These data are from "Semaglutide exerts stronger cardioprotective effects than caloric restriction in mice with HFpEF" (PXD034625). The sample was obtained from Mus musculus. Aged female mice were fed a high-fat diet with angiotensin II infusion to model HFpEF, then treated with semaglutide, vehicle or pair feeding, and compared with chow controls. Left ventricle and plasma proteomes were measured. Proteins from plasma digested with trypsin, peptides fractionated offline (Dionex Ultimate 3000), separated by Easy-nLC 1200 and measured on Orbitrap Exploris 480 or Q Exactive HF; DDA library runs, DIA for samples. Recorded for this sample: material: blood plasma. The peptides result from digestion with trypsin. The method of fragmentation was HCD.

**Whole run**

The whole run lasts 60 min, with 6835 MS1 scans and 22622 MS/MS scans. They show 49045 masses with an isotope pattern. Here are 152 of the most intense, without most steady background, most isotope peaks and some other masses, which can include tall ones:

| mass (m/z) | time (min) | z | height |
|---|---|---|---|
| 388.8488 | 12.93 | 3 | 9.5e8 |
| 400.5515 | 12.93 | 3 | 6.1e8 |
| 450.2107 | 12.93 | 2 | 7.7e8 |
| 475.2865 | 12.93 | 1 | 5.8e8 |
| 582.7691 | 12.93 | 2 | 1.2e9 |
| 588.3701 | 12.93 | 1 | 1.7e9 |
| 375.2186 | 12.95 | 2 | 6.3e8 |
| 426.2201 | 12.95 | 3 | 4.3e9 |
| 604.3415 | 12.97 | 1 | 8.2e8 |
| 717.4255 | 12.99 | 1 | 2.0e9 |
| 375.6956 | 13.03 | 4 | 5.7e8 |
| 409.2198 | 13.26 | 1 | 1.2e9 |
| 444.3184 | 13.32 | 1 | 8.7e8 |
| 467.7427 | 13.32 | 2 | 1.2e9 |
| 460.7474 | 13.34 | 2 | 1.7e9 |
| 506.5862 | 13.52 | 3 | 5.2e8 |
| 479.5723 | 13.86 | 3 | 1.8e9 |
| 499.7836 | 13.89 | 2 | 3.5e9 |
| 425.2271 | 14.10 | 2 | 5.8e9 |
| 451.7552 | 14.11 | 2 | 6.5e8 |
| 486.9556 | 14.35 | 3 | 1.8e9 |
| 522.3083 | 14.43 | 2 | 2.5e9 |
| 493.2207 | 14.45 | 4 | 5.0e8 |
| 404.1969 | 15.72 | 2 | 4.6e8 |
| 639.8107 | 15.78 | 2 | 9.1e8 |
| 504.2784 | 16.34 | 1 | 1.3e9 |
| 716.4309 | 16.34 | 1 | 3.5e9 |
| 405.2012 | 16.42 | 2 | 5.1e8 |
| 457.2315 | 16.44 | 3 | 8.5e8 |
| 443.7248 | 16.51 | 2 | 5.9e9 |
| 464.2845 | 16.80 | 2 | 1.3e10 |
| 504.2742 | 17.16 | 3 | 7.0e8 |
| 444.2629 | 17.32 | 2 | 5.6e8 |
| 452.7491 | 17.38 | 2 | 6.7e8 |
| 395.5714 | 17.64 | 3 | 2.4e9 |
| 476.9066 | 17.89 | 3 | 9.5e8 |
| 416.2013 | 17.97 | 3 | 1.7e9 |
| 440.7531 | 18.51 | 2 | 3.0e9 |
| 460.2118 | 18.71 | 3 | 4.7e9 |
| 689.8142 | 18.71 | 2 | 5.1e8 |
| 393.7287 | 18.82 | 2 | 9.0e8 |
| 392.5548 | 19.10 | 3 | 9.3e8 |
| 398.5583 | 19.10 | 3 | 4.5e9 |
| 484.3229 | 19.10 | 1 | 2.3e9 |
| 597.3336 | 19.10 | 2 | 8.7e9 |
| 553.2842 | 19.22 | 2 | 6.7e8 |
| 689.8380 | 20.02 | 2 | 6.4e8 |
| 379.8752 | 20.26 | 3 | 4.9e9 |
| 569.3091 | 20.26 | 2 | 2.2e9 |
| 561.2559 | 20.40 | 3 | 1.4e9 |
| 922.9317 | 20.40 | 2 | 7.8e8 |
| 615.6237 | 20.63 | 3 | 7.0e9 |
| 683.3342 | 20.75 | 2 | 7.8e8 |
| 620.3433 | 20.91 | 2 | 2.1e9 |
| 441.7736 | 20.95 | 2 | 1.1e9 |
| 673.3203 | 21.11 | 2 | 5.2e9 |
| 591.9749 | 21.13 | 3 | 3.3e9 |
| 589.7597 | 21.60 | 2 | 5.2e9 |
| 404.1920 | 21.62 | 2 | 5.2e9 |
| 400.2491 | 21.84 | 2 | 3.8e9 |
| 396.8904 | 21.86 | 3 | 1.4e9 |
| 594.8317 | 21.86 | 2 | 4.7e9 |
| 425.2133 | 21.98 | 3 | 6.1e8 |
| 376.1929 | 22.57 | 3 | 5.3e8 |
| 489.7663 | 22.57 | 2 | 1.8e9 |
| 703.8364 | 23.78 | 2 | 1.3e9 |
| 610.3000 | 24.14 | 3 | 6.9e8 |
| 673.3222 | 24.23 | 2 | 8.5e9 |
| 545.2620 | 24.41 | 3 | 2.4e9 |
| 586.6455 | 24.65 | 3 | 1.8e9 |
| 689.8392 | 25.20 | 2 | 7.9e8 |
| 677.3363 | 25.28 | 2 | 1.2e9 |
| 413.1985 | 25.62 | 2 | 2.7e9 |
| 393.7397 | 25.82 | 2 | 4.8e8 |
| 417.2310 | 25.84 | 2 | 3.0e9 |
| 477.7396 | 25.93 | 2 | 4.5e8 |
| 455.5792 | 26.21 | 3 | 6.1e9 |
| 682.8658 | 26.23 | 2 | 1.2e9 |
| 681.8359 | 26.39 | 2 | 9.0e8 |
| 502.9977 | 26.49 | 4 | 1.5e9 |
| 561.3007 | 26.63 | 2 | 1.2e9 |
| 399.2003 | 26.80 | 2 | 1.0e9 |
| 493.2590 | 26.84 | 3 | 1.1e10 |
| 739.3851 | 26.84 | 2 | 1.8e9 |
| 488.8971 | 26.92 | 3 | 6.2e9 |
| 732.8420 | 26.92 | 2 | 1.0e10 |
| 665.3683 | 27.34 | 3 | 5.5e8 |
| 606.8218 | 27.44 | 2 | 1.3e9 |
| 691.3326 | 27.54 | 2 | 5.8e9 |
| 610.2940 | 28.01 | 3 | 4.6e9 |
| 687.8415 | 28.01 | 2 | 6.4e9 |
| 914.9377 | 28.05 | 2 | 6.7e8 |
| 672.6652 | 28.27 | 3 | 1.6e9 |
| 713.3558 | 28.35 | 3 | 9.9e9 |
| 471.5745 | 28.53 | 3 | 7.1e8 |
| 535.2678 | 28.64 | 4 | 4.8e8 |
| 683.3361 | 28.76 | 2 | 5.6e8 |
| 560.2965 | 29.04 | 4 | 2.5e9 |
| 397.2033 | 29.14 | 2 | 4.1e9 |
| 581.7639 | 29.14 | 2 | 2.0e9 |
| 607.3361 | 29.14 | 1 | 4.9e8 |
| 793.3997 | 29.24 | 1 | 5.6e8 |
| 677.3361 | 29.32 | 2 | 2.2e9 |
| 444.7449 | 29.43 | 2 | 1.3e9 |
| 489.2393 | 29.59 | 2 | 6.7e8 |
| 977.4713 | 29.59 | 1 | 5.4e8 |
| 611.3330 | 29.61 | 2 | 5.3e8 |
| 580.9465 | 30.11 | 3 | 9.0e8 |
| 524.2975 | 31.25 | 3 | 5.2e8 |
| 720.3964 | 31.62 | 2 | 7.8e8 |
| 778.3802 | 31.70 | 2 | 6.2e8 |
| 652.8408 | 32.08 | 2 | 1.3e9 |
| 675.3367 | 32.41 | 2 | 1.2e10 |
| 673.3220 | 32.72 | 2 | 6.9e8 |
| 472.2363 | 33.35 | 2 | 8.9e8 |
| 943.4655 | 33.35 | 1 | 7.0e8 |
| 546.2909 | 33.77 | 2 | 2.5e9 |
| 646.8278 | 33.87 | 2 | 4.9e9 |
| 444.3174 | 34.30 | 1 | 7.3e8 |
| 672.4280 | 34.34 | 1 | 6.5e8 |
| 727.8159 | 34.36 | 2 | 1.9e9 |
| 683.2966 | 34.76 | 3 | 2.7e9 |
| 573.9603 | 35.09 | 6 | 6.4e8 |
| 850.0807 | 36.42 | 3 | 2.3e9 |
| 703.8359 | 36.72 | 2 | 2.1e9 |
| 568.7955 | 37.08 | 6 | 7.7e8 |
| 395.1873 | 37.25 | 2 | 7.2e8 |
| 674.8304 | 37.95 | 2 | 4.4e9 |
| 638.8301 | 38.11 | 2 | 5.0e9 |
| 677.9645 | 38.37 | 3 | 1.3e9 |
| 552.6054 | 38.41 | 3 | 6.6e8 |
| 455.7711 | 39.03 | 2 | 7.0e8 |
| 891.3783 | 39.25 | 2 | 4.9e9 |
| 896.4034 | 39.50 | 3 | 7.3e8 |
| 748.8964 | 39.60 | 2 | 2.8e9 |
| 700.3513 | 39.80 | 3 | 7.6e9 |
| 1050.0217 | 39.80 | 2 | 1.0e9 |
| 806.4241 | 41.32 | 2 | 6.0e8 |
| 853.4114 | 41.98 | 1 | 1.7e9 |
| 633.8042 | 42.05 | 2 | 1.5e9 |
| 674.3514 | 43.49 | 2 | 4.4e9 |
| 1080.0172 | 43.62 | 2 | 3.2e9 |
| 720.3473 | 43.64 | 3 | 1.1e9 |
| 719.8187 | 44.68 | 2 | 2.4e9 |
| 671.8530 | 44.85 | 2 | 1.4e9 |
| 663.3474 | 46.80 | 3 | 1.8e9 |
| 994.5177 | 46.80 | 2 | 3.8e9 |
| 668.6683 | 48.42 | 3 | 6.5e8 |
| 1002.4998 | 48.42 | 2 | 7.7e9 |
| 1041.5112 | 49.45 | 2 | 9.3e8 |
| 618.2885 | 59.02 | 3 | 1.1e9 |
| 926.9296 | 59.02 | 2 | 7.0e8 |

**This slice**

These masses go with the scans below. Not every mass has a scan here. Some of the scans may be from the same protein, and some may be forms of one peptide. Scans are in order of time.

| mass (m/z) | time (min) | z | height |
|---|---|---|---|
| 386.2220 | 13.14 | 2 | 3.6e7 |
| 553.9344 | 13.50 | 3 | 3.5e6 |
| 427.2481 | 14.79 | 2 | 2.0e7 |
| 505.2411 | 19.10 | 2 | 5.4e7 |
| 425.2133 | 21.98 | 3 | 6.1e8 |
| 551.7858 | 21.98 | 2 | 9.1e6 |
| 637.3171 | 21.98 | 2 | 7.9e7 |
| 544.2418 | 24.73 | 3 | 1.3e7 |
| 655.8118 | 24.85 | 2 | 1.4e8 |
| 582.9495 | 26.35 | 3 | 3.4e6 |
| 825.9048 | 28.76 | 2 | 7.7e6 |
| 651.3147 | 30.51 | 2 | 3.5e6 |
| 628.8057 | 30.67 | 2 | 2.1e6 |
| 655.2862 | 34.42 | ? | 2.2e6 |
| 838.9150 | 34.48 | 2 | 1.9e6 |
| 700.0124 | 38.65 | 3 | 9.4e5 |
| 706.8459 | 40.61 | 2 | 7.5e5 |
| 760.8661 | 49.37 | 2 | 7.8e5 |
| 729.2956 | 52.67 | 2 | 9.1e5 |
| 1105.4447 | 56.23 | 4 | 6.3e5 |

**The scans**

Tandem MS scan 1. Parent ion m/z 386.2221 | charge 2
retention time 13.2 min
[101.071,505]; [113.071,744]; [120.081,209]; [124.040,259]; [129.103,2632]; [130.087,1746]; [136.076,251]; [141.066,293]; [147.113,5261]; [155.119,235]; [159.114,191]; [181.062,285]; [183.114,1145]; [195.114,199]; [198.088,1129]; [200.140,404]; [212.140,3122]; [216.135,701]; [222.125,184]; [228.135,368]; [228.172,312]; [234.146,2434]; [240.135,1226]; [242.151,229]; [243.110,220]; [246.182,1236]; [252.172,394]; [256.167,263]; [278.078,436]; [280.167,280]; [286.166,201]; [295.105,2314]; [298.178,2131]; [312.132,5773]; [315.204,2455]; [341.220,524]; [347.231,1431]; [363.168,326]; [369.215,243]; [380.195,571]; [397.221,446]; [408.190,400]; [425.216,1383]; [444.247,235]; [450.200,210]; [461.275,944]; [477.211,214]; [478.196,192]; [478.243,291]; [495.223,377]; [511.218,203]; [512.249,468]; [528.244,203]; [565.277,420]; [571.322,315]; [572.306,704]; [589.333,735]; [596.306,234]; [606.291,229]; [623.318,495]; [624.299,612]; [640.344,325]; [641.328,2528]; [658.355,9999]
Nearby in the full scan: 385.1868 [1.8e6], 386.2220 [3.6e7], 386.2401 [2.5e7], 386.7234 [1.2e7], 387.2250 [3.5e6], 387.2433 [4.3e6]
Marked peaks:
mz,ion
129.103,y1-H2O
130.087,y1-NH3
147.113,y1
212.140,a2
222.125,b2-H2O
240.135,b2
347.231,y3
397.221,a4
408.190,b4-NH3
425.216,b4
444.247,y4-NH3
461.275,y4
495.223,b5-NH3
512.249,b5
Match: KQ[-17.0265]ANSIK
Assignment confidence: more likely than not, 70%
Protein: Laminin subunit alpha-2 (Lama2, Q60675), if the peptide is right

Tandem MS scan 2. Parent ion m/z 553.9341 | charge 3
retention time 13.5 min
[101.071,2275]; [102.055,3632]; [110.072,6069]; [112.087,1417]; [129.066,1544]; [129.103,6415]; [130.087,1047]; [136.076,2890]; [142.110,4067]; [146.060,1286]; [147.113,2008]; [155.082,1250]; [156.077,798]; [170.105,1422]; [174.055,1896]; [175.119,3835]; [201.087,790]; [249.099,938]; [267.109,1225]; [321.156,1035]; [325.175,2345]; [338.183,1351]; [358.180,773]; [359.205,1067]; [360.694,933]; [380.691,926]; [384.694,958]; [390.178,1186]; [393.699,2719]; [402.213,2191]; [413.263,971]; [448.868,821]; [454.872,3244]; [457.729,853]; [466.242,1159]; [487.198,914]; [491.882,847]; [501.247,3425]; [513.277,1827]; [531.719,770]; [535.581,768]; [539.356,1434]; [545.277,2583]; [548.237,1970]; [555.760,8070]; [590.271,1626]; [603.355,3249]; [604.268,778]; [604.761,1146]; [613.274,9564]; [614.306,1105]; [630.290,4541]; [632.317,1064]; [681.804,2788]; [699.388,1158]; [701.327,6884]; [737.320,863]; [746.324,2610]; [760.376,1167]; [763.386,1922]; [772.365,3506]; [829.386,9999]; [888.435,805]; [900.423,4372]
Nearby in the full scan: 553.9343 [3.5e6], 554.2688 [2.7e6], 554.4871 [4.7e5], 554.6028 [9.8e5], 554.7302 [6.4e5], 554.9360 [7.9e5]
Marked peaks:
mz,ion
101.071,Imm-Q
102.055,Imm-E
112.087,Imm-R-NH3
136.076,Imm-Y
175.119,y1
321.156,y2-NH3
338.183,y2
380.691,b5^2+
501.247,y3
614.306,b4-H2O
630.290,y4
632.317,b4
701.327,y5
760.376,b5
772.365,y6
829.386,y7
888.435,b7
900.423,y8
Match: RKW[+31.9898]EQAGAAEYYR
Assignment confidence: more likely than not, 80%
Protein: H-2 class I histocompatibility antigen, Q10 alpha chain (H2-Q10, P01898) (or a close relative), if the peptide is right

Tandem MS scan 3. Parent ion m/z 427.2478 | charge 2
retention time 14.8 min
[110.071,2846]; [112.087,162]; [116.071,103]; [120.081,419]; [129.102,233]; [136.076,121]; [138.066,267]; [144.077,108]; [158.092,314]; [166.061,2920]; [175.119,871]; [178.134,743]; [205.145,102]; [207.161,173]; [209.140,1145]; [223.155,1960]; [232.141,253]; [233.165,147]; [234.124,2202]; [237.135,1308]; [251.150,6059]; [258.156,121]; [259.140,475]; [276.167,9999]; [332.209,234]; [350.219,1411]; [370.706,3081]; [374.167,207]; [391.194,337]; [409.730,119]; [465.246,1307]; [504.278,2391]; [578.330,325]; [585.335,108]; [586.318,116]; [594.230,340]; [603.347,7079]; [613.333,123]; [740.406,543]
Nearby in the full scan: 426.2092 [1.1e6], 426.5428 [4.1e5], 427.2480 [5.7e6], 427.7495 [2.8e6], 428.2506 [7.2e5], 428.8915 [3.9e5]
Marked peaks:
mz,ion
110.071,Imm-H
112.087,Imm-R-NH3
158.092,y1-NH3
175.119,y1
209.140,int(HV-CO)
223.155,a2
237.135,int(HV)
251.150,b2
258.156,y2-H2O
259.140,y2-NH3
276.167,y2
332.209,b3-H2O
350.219,b3
370.706,y6^2+
374.167,y3-NH3
391.194,y3
465.246,int(HVLD)
504.278,y4
578.330,b5
585.335,y5-H2O
586.318,y5-NH3
603.347,y5
740.406,y6
Match: LHVLDTR
Assignment confidence: almost certain, 99%
Protein: C-type lectin domain family 11 member A (Clec11a, O88200)

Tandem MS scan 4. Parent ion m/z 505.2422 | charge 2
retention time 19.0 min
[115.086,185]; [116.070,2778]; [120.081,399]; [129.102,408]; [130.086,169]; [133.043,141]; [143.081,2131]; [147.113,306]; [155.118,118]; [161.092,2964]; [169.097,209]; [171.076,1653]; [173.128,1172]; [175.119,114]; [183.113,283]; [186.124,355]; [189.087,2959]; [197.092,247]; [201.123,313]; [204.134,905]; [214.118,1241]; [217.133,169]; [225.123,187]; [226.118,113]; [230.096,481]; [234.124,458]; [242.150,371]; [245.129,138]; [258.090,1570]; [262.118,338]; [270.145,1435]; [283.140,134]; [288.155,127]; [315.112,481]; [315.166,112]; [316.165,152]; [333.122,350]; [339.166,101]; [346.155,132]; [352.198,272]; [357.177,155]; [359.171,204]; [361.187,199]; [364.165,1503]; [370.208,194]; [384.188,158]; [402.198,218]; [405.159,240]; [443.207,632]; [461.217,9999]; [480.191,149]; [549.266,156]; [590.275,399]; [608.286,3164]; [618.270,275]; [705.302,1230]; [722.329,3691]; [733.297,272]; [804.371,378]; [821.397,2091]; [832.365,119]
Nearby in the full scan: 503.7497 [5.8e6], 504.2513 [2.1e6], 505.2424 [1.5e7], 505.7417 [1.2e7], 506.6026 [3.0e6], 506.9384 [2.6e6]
Marked peaks:
mz,ion
120.081,Imm-F
129.102,y1-H2O
130.086,y1-NH3
133.043,Imm-C(cam)
147.113,y1
161.092,a2
171.076,b2-H2O
173.128,int(TV-CO)
183.113,int(TV-H2O)
186.124,y2-H2O
189.087,b2
201.123,int(TV)
204.134,y2
214.118,int(VN)
217.133,int(FP-CO)
230.096,int(PC[+57.0215]-CO)
234.124,int(NF-CO)
245.129,int(FP)
258.090,int(PC[+57.0215])
262.118,int(NF)
270.145,b3-H2O
288.155,b3
315.112,int(PC[+57.0215]G)
315.166,int(TVN)
346.155,y3-H2O
359.171,int(NFP)
361.187,int(VNF)
364.165,y3
384.188,b4-H2O
402.198,b4
405.159,int(FPC[+57.0215])
443.207,y4-H2O
461.217,y4
549.266,b5
608.286,y5
705.302,y6-NH3
722.329,y6
804.371,y7-NH3
821.397,y7
Match: STVNFPC[+57.0215]GK
Assignment confidence: almost certain, 99%
Protein: Vitamin K-dependent protein C (Proc, P33587)

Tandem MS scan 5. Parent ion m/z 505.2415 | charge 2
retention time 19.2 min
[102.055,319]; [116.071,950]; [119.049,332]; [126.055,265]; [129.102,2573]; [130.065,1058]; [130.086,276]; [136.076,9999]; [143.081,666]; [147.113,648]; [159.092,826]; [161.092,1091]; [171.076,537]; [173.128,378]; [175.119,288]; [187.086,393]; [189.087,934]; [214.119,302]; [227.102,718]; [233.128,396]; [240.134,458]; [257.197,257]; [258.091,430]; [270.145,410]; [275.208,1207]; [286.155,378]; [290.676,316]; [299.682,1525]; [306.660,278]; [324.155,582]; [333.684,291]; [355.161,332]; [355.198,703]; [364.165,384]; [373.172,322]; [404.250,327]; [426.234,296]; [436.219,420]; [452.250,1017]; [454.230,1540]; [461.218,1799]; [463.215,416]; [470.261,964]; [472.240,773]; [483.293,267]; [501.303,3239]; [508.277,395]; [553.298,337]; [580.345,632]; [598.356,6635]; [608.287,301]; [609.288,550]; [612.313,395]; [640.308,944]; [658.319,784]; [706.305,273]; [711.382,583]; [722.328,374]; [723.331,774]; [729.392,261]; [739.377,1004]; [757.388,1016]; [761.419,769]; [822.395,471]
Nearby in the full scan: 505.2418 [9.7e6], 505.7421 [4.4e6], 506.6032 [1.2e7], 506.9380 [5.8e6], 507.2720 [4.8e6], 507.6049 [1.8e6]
Same precursor as scan 4 and at about the same time. Recurring here: that scan's b2, y1, y3, y4, y5 and y6.
Marked peaks:
mz,ion
129.102,y1-H2O
130.086,y1-NH3
147.113,y1
161.092,a2
171.076,b2-H2O
189.087,b2
270.145,b3-H2O
364.165,y3
461.218,y4
608.287,y5
722.328,y6
Match: STVNFPC[+57.0215]GK
Assignment confidence: highly likely, 90%
Protein: Vitamin K-dependent protein C (Proc, P33587)

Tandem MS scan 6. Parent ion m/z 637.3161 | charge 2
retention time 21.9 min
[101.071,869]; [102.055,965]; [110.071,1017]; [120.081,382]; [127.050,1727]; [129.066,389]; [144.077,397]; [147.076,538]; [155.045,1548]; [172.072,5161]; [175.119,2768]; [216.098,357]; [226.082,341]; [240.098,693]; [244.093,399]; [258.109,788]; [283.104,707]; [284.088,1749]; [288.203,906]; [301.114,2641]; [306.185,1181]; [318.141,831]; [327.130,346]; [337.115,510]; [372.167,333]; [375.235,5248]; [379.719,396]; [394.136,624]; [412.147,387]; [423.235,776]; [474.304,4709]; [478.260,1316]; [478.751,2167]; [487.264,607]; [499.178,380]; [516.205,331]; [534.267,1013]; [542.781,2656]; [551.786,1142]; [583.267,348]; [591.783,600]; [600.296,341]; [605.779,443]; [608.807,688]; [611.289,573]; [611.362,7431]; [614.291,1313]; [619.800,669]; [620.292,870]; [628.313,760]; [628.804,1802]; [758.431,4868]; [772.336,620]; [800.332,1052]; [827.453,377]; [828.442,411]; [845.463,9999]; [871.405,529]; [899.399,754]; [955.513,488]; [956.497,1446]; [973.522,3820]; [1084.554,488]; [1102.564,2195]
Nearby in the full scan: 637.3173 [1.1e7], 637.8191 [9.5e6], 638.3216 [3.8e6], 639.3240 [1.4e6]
Marked peaks:
mz,ion
101.071,Imm-Q
102.055,Imm-E
110.071,Imm-H
120.081,Imm-F
144.077,a2
155.045,b2-NH3
172.072,b2
175.119,y1
216.098,int(QS)
226.082,int(NE-H2O)
240.098,int(EQ-H2O)
244.093,int(NE)
258.109,int(EQ)
283.104,b3-H2O
284.088,b3-NH3
288.203,y2
301.114,b3
306.185,y5^2+
372.167,int(SFH)
375.235,y3
379.719,y6^2+
412.147,b4-NH3
423.235,y7^2+
474.304,y4
478.260,y8-H2O^2+
478.751,y8-NH3^2+
487.264,y8^2+
499.178,b5-NH3
516.205,b5
542.781,y9-H2O^2+
551.786,y9^2+
600.296,y10-NH3^2+
608.807,y10^2+
611.362,y5
628.313,parent-H2O^2+
628.804,parent-NH3^2+
758.431,y6
772.336,a7
800.332,b7
827.453,y7-H2O
828.442,y7-NH3
845.463,y7
871.405,a8
899.399,b8
955.513,y8-H2O
956.497,y8-NH3
973.522,y8
1084.554,y9-H2O
1102.564,y9
Match: GNEQSFHVSLR
Assignment confidence: almost certain, 99%
Protein: H-2 class I histocompatibility antigen, Q10 alpha chain (H2-Q10, P01898)

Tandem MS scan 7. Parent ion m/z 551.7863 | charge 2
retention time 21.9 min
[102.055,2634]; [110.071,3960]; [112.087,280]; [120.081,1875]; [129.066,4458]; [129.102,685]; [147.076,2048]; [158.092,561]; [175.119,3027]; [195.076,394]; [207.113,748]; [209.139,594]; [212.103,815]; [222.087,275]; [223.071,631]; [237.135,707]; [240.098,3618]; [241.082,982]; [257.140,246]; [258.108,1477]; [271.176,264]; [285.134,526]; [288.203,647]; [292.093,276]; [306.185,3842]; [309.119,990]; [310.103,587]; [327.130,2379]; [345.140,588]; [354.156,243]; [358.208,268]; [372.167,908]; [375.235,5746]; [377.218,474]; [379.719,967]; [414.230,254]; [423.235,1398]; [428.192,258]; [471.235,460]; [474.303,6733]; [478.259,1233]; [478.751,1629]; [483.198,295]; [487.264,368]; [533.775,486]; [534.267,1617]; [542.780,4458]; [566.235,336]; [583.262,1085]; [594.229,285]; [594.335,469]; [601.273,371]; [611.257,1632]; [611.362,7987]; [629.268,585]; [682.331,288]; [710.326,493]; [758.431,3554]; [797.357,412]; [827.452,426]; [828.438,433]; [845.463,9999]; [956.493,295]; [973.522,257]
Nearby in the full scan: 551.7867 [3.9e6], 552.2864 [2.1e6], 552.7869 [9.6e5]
Relative to scan 6, this peptide measures about 171.06 Da lighter. The two peak together, so the shorter may have broken off the longer in the ion source. Recurring here: that scan's y5, y5^2+, y6, y6^2+, y7, y7^2+, y8 and y8^2+. Moved by the same mass: that scan's b5 to 345.140 (b3 here), b7 to 629.268 (b5 here).
Marked peaks:
mz,ion
102.055,a1
110.071,Imm-H
112.087,Imm-R-NH3
120.081,Imm-F
158.092,y1-NH3
175.119,y1
209.139,int(HV-CO)
237.135,int(HV)
240.098,b2-H2O
241.082,b2-NH3
257.140,int(FH-CO)
258.108,b2
271.176,y2-NH3
285.134,int(FH)
288.203,y2
306.185,y5^2+
327.130,b3-H2O
345.140,b3
354.156,int(SFH-H2O)
358.208,y3-NH3
372.167,int(SFH)
375.235,y3
379.719,y6^2+
414.230,y7-H2O^2+
423.235,y7^2+
471.235,int(SFHV)
474.303,y4
478.259,y8-H2O^2+
478.751,y8-NH3^2+
487.264,y8^2+
542.780,parent-H2O^2+
594.335,y5-NH3
601.273,a5
611.257,b5-H2O
611.362,y5
629.268,b5
710.326,b6-H2O
758.431,y6
797.357,b7-H2O
827.452,y7-H2O
828.438,y7-NH3
845.463,y7
956.493,y8-NH3
973.522,y8
Match: EQSFHVSLR
Assignment confidence: almost certain, 99%
Protein: H-2 class I histocompatibility antigen, Q10 alpha chain (H2-Q10, P01898)

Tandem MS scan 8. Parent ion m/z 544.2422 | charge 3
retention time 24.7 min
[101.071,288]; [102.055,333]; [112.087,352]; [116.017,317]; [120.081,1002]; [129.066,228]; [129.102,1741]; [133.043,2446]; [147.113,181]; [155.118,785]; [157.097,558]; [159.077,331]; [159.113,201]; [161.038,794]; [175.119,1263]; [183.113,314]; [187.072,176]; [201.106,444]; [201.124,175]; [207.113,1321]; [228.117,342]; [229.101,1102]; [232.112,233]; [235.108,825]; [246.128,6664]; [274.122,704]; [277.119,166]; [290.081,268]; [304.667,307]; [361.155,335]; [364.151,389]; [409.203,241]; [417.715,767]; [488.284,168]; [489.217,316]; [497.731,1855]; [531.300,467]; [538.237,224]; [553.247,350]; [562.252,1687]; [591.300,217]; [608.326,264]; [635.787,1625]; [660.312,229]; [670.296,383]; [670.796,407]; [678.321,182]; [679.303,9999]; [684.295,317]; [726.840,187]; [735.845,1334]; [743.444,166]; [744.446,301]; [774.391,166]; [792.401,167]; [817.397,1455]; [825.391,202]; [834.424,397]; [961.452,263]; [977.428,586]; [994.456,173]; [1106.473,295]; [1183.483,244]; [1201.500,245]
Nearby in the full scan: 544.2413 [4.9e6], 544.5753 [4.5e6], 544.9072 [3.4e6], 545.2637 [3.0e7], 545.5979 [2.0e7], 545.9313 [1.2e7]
Marked peaks:
mz,ion
102.055,Imm-E
112.087,Imm-R-NH3
120.081,Imm-F
133.043,a1
175.119,y1
183.113,int(LS-H2O)
201.124,int(LS)
207.113,int(SF-CO)
235.108,int(SF)
246.128,a2
274.122,b2
277.119,int(FE)
290.081,int(EC[+57.0215])
304.667,y4^2+
361.155,b3
364.151,int(SFE)
409.203,y6-NH3^2+
417.715,y6^2+
489.217,y7-NH3^2+
497.731,y7^2+
538.237,parent-H2O^3+
553.247,y8-H2O^2+
562.252,y8^2+
591.300,y4-NH3
608.326,y4
635.787,y9^2+
660.312,int(PENYR)
670.296,y10-H2O^2+
670.796,y10-NH3^2+
679.303,y10^2+
726.840,y11-H2O^2+
735.845,y11^2+
817.397,y6-NH3
834.424,y6
977.428,y7-NH3
994.456,y7
1106.473,y8-NH3
Match: C[+57.0215]LSFEC[+57.0215]PENYRR
Assignment confidence: almost certain, 99%
Protein: Isoform C of Fibulin-1 (Fbln1, Q08879-2) (or a close relative)

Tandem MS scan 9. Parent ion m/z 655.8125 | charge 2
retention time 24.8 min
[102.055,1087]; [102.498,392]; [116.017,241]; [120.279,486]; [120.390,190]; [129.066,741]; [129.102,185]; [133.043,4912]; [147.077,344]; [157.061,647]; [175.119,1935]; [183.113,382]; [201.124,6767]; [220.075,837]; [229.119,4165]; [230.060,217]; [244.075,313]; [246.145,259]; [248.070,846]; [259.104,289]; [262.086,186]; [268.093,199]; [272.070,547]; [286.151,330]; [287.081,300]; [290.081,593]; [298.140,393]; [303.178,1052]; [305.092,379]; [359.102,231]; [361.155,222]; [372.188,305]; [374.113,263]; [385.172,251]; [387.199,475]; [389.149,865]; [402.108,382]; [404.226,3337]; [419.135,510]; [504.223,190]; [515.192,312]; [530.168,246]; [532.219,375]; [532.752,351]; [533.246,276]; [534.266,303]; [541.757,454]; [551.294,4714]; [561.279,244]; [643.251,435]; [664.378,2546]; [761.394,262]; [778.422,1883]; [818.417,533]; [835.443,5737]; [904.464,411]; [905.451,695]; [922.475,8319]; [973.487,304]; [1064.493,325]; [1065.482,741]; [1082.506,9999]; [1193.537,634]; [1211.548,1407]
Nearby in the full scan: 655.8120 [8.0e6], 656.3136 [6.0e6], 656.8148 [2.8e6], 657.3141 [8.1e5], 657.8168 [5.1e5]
Marked peaks:
mz,ion
102.055,Imm-E
133.043,Imm-C(cam)
175.119,y1
201.124,a2
220.075,int(C[+57.0215]S-CO)
229.119,b2
230.060,int(C[+57.0215]S-H2O)
248.070,int(C[+57.0215]S)
259.104,int(SGN)
262.086,int(EC[+57.0215]-CO)
272.070,int(EC[+57.0215]-H2O)
286.151,y2-NH3
287.081,int(C[+57.0215]SG-H2O)
290.081,int(EC[+57.0215])
303.178,y2
305.092,int(C[+57.0215]SG)
361.155,a3
372.188,int(SGNL)
387.199,y3-NH3
389.149,b3
404.226,y3
419.135,int(C[+57.0215]SGN)
515.192,b5-H2O
532.752,y9-H2O^2+
533.246,y9-NH3^2+
534.266,y4-NH3
541.757,y9^2+
551.294,y4
664.378,y5
761.394,y6-NH3
778.422,y6
818.417,y7-NH3
835.443,y7
904.464,y8-H2O
905.451,y8-NH3
922.475,y8
1064.493,y9-H2O
1065.482,y9-NH3
1082.506,y9
1193.537,y10-H2O
1211.548,y10
Match: VEC[+57.0215]SGNLFTQR
Assignment confidence: almost certain, 99%
Protein: Mannan-binding lectin serine protease 1 (Masp1, P98064)

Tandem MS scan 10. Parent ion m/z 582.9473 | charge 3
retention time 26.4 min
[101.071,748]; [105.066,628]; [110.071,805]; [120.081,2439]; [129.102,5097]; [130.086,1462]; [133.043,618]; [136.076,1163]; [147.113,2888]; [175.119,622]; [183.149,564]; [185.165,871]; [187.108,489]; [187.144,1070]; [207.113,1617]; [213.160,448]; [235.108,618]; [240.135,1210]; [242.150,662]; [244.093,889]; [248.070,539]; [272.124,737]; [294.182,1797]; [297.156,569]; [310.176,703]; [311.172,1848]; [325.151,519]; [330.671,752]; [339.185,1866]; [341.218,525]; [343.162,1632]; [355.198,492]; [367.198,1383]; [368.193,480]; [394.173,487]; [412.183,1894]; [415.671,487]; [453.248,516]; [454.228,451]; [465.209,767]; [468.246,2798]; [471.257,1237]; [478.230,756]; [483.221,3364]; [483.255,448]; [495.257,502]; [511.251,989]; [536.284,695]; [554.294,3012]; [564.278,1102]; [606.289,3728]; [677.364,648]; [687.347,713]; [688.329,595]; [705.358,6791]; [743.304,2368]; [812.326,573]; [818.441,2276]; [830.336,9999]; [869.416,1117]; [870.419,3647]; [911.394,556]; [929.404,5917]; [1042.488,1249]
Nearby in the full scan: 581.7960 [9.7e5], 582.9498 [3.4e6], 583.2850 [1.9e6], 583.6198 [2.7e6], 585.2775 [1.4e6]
Marked peaks:
mz,ion
101.071,Imm-Q
120.081,Imm-F
129.102,y1-H2O
130.086,y1-NH3
133.043,Imm-C(cam)
136.076,Imm-Y
147.113,y1
185.165,int(VL-CO)
187.108,int(VS)
207.113,a2
213.160,int(VL)
235.108,b2
244.093,int(DQ)
248.070,int(SC[+57.0215])
310.176,y2
341.218,int(QVL)
343.162,int(DQV)
367.198,y3
415.671,y7^2+
465.209,y8^2+
468.246,y4
471.257,int(KDQV)
478.230,b4
606.289,b5
677.364,a6
687.347,b6-H2O
688.329,b6-NH3
705.358,b6
743.304,y6
812.326,y7-H2O
818.441,b7
830.336,y7
911.394,y8-H2O
929.404,y8
1042.488,y9
Match: SFKDQVLVSC[+57.0215]DTGYK
Assignment confidence: highly likely, 90%
Protein: Mannan-binding lectin serine protease 1 (Masp1, P98064)

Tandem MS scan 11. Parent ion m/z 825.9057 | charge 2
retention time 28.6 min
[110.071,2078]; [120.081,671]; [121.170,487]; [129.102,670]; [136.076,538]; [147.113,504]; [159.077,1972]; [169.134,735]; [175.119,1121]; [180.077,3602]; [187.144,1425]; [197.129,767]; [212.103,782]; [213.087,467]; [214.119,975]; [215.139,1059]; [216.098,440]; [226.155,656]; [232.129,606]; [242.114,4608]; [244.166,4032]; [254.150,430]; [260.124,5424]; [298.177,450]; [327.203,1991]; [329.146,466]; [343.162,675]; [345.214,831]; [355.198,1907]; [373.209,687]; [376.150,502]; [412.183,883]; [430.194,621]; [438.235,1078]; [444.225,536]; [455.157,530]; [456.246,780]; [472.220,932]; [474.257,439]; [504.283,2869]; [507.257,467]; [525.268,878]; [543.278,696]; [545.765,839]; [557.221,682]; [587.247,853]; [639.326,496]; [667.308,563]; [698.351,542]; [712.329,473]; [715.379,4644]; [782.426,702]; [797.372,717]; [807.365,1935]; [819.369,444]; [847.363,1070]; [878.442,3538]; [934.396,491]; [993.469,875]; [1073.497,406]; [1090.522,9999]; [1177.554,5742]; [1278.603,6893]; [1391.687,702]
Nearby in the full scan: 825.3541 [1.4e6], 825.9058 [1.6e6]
Marked peaks:
mz,ion
129.102,y1-H2O
136.076,Imm-Y
147.113,y1
159.077,b2
187.144,int(TI-CO)
197.129,int(TI-H2O)
212.103,int(PN)
213.087,int(PD)
215.139,int(TI)
226.155,y2-H2O
232.129,a3
242.114,b3-H2O
244.166,y2
260.124,b3
345.214,a4
355.198,b4-H2O
373.209,b4
376.150,int(PDY)
456.246,b5-H2O
472.220,int(YPNP)
474.257,b5
504.283,y4
543.278,b6-H2O
545.765,y9^2+
587.247,int(PDYPN)
698.351,y6-NH3
715.379,y6
878.442,y7
993.469,y8
1073.497,y9-NH3
1090.522,y9
1177.554,y10
1278.603,y11
1391.687,y12
Match: TGTITSPDYPNPYPK
Assignment confidence: almost certain, 99%
Protein: Mannan-binding lectin serine protease 1 (Masp1, P98064)

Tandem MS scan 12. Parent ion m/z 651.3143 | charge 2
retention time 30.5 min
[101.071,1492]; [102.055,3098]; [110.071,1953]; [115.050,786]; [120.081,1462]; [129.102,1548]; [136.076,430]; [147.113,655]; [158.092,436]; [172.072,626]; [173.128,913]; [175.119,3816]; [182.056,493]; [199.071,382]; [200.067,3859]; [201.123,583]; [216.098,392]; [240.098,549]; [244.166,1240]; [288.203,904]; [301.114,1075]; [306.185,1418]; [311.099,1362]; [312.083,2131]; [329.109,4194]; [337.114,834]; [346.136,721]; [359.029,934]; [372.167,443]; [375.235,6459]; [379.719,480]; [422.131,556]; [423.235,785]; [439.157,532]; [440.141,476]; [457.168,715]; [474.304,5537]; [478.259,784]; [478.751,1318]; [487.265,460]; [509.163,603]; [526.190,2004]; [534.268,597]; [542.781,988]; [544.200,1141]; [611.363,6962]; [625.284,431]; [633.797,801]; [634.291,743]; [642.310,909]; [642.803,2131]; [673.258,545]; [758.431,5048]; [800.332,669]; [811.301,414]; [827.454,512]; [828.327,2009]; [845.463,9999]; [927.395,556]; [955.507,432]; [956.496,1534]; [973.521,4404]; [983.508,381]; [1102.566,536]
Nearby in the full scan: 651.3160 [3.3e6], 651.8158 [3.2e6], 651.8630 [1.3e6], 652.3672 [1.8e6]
Against scan 6, this peptide measures about 28.00 Da heavier. Recurring here: that scan's y5^2+, y6, y6^2+, y7, y7^2+, y8, y8^2+ and y9. Shifted by that mass: that scan's b2 to 200.067, b3 to 329.109, b5 to 544.200, b7 to 828.327, b8 to 927.395.
Marked peaks:
mz,ion
101.071,Imm-Q
102.055,Imm-E
110.071,Imm-H
120.081,Imm-F
158.092,y1-NH3
172.072,a2
173.128,int(SL-CO)
175.119,y1
182.056,b2-H2O
200.067,b2
201.123,int(SL)
216.098,int(QS)
288.203,y2
301.114,a3
306.185,y5^2+
311.099,b3-H2O
312.083,b3-NH3
329.109,b3
372.167,int(SFH)
375.235,y3
379.719,y6^2+
423.235,y7^2+
439.157,b4-H2O
440.141,b4-NH3
457.168,b4
474.304,y4
478.259,y8-H2O^2+
478.751,y8-NH3^2+
487.265,y8^2+
526.190,b5-H2O
542.781,y9-H2O^2+
544.200,b5
611.363,y5
642.310,parent-H2O^2+
642.803,parent-NH3^2+
673.258,b6-H2O
758.431,y6
800.332,a7
811.301,b7-NH3
827.454,y7-H2O
828.327,b7
845.463,y7
927.395,b8
955.507,y8-H2O
956.496,y8-NH3
973.521,y8
1102.566,y9
Match: [+27.9949]-GNEQSFHVSLR
Assignment confidence: highly likely, 85%
Protein: H-2 class I histocompatibility antigen, Q10 alpha chain (H2-Q10, P01898)

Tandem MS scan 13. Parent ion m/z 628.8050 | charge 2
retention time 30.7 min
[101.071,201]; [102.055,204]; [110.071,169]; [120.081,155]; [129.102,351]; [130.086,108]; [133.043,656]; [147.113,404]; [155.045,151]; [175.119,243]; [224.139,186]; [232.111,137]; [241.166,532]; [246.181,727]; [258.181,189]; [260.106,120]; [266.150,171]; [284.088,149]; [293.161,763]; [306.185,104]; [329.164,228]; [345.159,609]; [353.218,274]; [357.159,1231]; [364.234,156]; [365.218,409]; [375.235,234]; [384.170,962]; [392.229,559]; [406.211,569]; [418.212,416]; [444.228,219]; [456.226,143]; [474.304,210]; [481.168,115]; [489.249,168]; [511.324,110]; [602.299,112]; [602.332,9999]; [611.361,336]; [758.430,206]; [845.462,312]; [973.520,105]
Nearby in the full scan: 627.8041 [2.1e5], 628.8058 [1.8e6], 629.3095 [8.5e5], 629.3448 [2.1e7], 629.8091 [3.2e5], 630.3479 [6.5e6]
Marked peaks:
mz,ion
101.071,Imm-Q
102.055,Imm-E
110.071,Imm-H
120.081,Imm-F
155.045,b2
175.119,y1
284.088,b3
306.185,y5^2+
375.235,y3
474.304,y4
481.168,b5-H2O
611.361,y5
758.430,y6
845.462,y7
973.520,y8
Match: GN[-17.0265]EQSFHVSLR
Assignment confidence: about even, 40%
Protein: H-2 class I histocompatibility antigen, Q10 alpha chain (H2-Q10, P01898), if the peptide is right

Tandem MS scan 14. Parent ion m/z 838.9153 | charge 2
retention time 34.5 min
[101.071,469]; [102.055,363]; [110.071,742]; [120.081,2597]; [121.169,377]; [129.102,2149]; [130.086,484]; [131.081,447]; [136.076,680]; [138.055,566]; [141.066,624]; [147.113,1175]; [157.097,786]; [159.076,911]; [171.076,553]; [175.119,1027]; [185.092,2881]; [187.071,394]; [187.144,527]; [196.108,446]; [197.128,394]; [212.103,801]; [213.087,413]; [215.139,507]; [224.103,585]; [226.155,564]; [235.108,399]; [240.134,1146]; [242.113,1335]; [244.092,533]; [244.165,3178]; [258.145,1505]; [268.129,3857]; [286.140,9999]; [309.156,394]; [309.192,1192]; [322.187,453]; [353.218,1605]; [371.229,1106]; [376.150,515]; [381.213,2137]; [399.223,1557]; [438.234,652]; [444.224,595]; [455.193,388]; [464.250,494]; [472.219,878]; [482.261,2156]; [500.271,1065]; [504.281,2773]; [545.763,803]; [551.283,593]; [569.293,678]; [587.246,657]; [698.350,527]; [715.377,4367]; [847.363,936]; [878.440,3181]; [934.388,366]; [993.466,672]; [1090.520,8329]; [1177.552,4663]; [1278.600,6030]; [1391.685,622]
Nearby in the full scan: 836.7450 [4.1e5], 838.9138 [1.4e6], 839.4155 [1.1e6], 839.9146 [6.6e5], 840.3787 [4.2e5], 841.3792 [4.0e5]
Against scan 11, the neutral mass is about 26.02 Da heavier. The peaks in common include scan 11's y6, y7, y8, y9, y9^2+, y10, y11 and y12. Moved by the same mass: that scan's b2 to 185.092, b3 to 286.140, b4 to 399.223, b5 to 500.271.
Marked peaks:
mz,ion
129.102,y1-H2O
130.086,y1-NH3
131.081,int(GT-CO)
136.076,Imm-Y
141.066,int(GT-H2O)
147.113,y1
157.097,a2
159.076,int(GT)
185.092,b2
187.144,int(TI-CO)
197.128,int(TI-H2O)
212.103,int(PN)
213.087,int(PD)
215.139,int(TI)
226.155,y2-H2O
244.165,y2
258.145,a3
268.129,b3-H2O
286.140,b3
309.156,int(PNP)
371.229,a4
376.150,int(PDY)
381.213,b4-H2O
399.223,b4
472.219,int(YPNP)
482.261,b5-H2O
500.271,b5
504.281,y4
545.763,y9^2+
569.293,b6-H2O
587.246,int(PDYPN)
698.350,y6-NH3
715.377,y6
878.440,y7
993.466,y8
1090.520,y9
1177.552,y10
1278.600,y11
1391.685,y12
Match: [+26.0157]-TGTITSPDYPNPYPK
Assignment confidence: more likely than not, 70%
Protein: Mannan-binding lectin serine protease 1 (Masp1, P98064), if the peptide is right

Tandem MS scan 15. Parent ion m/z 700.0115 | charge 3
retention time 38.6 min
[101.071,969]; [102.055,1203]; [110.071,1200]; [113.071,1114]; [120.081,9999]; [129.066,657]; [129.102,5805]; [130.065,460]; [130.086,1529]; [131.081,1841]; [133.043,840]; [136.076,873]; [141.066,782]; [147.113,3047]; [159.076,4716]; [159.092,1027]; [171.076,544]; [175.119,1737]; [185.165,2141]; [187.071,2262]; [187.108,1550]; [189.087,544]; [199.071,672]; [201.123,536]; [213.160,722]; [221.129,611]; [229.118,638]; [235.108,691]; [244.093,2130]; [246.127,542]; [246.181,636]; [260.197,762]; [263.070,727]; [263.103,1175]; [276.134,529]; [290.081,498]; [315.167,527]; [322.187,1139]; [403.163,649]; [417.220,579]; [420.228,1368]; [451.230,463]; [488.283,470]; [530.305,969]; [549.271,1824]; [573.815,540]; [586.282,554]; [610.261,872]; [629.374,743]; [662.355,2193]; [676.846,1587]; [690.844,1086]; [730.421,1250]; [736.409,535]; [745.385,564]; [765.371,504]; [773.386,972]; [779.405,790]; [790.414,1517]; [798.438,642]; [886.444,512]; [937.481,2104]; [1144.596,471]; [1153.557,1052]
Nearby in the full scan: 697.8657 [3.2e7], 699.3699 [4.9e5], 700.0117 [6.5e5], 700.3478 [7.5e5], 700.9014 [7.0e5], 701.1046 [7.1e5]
Marked peaks:
mz,ion
101.071,Imm-Q
102.055,Imm-E
120.081,Imm-F
129.102,y1-H2O
130.086,y1-NH3
133.043,Imm-C(cam)
147.113,y1
185.165,a2
213.160,b2
260.197,y2
403.163,int(IEC[+57.0215])
420.228,y3
549.271,y4
662.355,y5
773.386,y6-NH3
790.414,y6
798.438,b7
937.481,y7
1153.557,y9
Match: VLKDNEVM[+15.9949]DTFQIEC[+57.0215]LK
Assignment confidence: almost certain, 99%
Protein: Mannan-binding lectin serine protease 1 (Masp1, P98064)

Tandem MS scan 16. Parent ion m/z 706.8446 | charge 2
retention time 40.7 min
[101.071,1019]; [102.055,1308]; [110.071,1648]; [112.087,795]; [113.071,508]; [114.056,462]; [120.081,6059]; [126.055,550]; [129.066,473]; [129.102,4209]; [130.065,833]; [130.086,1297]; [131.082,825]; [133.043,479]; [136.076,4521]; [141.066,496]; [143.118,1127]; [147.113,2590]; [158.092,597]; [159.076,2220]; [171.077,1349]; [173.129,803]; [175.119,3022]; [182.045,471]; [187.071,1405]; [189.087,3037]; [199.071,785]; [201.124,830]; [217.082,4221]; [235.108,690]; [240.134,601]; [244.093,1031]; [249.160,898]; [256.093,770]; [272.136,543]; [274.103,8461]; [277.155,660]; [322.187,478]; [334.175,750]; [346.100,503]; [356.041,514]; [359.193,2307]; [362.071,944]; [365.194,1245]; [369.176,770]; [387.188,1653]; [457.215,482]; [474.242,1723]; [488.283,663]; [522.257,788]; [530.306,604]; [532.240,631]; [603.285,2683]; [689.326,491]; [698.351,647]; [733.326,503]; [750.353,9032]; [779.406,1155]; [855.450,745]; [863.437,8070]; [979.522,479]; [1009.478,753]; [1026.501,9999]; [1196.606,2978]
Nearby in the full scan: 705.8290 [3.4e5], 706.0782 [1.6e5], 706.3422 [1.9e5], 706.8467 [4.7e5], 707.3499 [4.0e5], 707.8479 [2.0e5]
Marked peaks:
mz,ion
101.071,Imm-Q
102.055,Imm-E
112.087,Imm-R-NH3
120.081,Imm-F
136.076,Imm-Y
158.092,y1-NH3
159.076,int(EG-CO)
175.119,y1
187.071,int(EG)
189.087,a2
199.071,b2-H2O
217.082,b2
244.093,int(EN)
249.160,int(LY-CO)
256.093,b3-H2O
274.103,b3
277.155,int(LY)
334.175,int(GLY)
359.193,a4
369.176,b4-H2O
387.188,b4
457.215,y4-NH3
474.242,y4
532.240,b5-H2O
603.285,y5
733.326,y6-NH3
750.353,y6
863.437,y7
1009.478,y8-NH3
1026.501,y8
1196.606,y10
Match: SEGLYLFENGQR
Assignment confidence: almost certain, 99%
Protein: C-type lectin domain family 11 member A (Clec11a, O88200)

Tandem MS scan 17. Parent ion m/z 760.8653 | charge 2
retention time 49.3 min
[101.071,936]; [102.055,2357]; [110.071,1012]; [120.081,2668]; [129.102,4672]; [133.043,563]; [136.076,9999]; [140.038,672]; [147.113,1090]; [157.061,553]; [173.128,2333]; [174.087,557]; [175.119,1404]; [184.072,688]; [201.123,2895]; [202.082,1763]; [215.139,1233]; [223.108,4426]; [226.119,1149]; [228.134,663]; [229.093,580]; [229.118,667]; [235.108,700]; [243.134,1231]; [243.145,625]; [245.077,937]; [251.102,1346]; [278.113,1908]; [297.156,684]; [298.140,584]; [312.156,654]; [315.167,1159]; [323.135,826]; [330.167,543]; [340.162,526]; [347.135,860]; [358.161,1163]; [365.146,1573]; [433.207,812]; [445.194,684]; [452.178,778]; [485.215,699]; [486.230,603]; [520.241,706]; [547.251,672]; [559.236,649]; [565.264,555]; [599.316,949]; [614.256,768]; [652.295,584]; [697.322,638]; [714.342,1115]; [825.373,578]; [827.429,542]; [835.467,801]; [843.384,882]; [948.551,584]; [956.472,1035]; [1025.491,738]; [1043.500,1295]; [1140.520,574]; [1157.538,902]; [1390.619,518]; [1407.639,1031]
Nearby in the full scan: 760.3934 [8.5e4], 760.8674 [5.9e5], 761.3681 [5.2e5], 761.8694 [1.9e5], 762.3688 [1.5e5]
Marked peaks: no assignments
Match: none found

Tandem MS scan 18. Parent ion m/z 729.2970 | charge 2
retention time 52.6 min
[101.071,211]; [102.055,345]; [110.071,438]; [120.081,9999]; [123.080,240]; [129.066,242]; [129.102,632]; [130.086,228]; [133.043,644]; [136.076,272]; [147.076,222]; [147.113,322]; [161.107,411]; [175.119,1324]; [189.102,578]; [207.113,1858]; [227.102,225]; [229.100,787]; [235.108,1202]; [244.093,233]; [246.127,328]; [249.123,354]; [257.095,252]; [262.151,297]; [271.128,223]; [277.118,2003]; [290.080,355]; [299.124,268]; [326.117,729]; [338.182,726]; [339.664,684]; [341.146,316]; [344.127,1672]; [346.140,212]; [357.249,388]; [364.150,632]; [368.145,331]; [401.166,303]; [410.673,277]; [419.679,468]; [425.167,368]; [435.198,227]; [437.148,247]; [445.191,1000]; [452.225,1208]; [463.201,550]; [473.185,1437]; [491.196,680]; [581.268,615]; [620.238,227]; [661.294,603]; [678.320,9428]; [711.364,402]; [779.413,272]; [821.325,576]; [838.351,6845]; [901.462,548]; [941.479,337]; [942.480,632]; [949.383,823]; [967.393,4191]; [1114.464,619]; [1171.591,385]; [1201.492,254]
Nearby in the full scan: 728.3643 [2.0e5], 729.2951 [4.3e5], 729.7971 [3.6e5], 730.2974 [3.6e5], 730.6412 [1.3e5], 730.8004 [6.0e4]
Marked peaks:
mz,ion
102.055,Imm-E
120.081,Imm-F
133.043,Imm-C(cam)
136.076,Imm-Y
175.119,y1
207.113,int(SF-CO)
227.102,int(PE)
229.100,a2
235.108,int(SF)
244.093,int(EN)
249.123,int(FE-CO)
257.095,b2
277.118,int(FE)
290.080,int(EC[+57.0215])
326.117,b3-H2O
338.182,y2
339.664,y5^2+
341.146,int(PEN)
344.127,b3
346.140,int(SFE-H2O)
364.150,int(SFE)
410.673,y6-H2O^2+
419.679,y6^2+
435.198,y3-NH3
437.148,int(FEC[+57.0215])
452.225,y3
463.201,a4
473.185,b4-H2O
491.196,b4
581.268,y4
620.238,b5
661.294,y5-NH3
678.320,y5
821.325,y6-NH3
838.351,y6
949.383,y7-H2O
967.393,y7
1114.464,y8
1201.492,y9
Match: C[+39.9949]LSFEC[+57.0215]PENYR
Assignment confidence: more likely than not, 75%
Protein: Isoform C of Fibulin-1 (Fbln1, Q08879-2) (or a close relative), if the peptide is right

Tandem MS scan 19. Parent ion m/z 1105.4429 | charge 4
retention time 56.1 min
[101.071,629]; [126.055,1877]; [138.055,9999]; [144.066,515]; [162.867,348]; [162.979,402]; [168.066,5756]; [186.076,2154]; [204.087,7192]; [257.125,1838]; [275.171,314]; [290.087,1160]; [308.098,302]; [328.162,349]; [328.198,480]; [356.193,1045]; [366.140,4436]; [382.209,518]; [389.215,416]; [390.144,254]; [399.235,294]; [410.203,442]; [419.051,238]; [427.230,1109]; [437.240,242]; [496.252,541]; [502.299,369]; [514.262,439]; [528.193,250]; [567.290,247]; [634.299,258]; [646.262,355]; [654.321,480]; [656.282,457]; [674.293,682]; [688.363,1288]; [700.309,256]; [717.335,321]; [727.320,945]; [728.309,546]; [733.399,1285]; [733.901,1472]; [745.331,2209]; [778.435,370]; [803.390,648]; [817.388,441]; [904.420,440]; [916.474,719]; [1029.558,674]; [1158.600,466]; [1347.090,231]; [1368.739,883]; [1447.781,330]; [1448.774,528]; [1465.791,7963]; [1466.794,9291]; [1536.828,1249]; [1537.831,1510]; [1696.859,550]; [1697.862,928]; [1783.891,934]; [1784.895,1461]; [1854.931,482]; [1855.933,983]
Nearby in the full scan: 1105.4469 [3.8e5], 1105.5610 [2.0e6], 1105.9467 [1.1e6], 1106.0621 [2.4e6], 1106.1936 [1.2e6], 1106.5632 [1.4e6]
Marked peaks: no assignments
Match: no reliable match

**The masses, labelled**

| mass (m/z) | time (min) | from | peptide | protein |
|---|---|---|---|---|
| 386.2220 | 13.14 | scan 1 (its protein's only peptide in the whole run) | KQ[-17.0265]ANSIK (uncertain) | Lama2, if the peptide is right (rests on one peptide) |
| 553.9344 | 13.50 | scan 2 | RKW[+31.9898]EQAGAAEYYR (uncertain) | H2-Q10 (or a close relative), if the peptide is right |
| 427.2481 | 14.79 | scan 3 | LHVLDTR | Clec11a |
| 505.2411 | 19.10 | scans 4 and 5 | STVNFPC[+57.0215]GK | Proc |
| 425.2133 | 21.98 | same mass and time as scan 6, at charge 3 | GNEQSFHVSLR | H2-Q10 |
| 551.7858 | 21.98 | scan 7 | EQSFHVSLR | H2-Q10 |
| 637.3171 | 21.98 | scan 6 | GNEQSFHVSLR | H2-Q10 |
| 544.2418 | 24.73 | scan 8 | C[+57.0215]LSFEC[+57.0215]PENYRR | Fbln1 (or a close relative) |
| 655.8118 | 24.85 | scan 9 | VEC[+57.0215]SGNLFTQR | Masp1 |
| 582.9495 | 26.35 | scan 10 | SFKDQVLVSC[+57.0215]DTGYK | Masp1 |
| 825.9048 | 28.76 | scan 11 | TGTITSPDYPNPYPK | Masp1 |
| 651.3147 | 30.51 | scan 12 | [+27.9949]-GNEQSFHVSLR | H2-Q10 |
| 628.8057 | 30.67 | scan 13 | GN[-17.0265]EQSFHVSLR (only a guess) | H2-Q10, if the peptide is right |
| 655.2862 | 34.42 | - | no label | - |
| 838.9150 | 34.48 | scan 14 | [+26.0157]-TGTITSPDYPNPYPK (uncertain) | Masp1, if the peptide is right |
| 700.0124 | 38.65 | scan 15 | VLKDNEVM[+15.9949]DTFQIEC[+57.0215]LK | Masp1 |
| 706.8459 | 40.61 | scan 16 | SEGLYLFENGQR | Clec11a |
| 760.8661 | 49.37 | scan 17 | no label | - |
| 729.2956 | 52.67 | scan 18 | C[+39.9949]LSFEC[+57.0215]PENYR (uncertain) | Fbln1 (or a close relative), if the peptide is right |
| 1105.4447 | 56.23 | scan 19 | no label | - |

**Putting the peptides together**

- Scans 3 and 16: 2 peptides of C-type lectin domain family 11 member A (Clec11a, O88200). These scans cover residues 134-140 and 252-263 of its 328 residues.
- Scans 6, 7 and 12: 2 peptides of H-2 class I histocompatibility antigen, Q10 alpha chain (H2-Q10, P01898). These scans cover residues 93-103 of its 325 residues. Scans 2 and 13 may belong here too.
- Scans 9, 10, 11 and 15: 4 peptides of Mannan-binding lectin serine protease 1 (Masp1, P98064). These scans cover residues 188-213 and 325-356 of its 704 residues. Scan 14 may belong here too.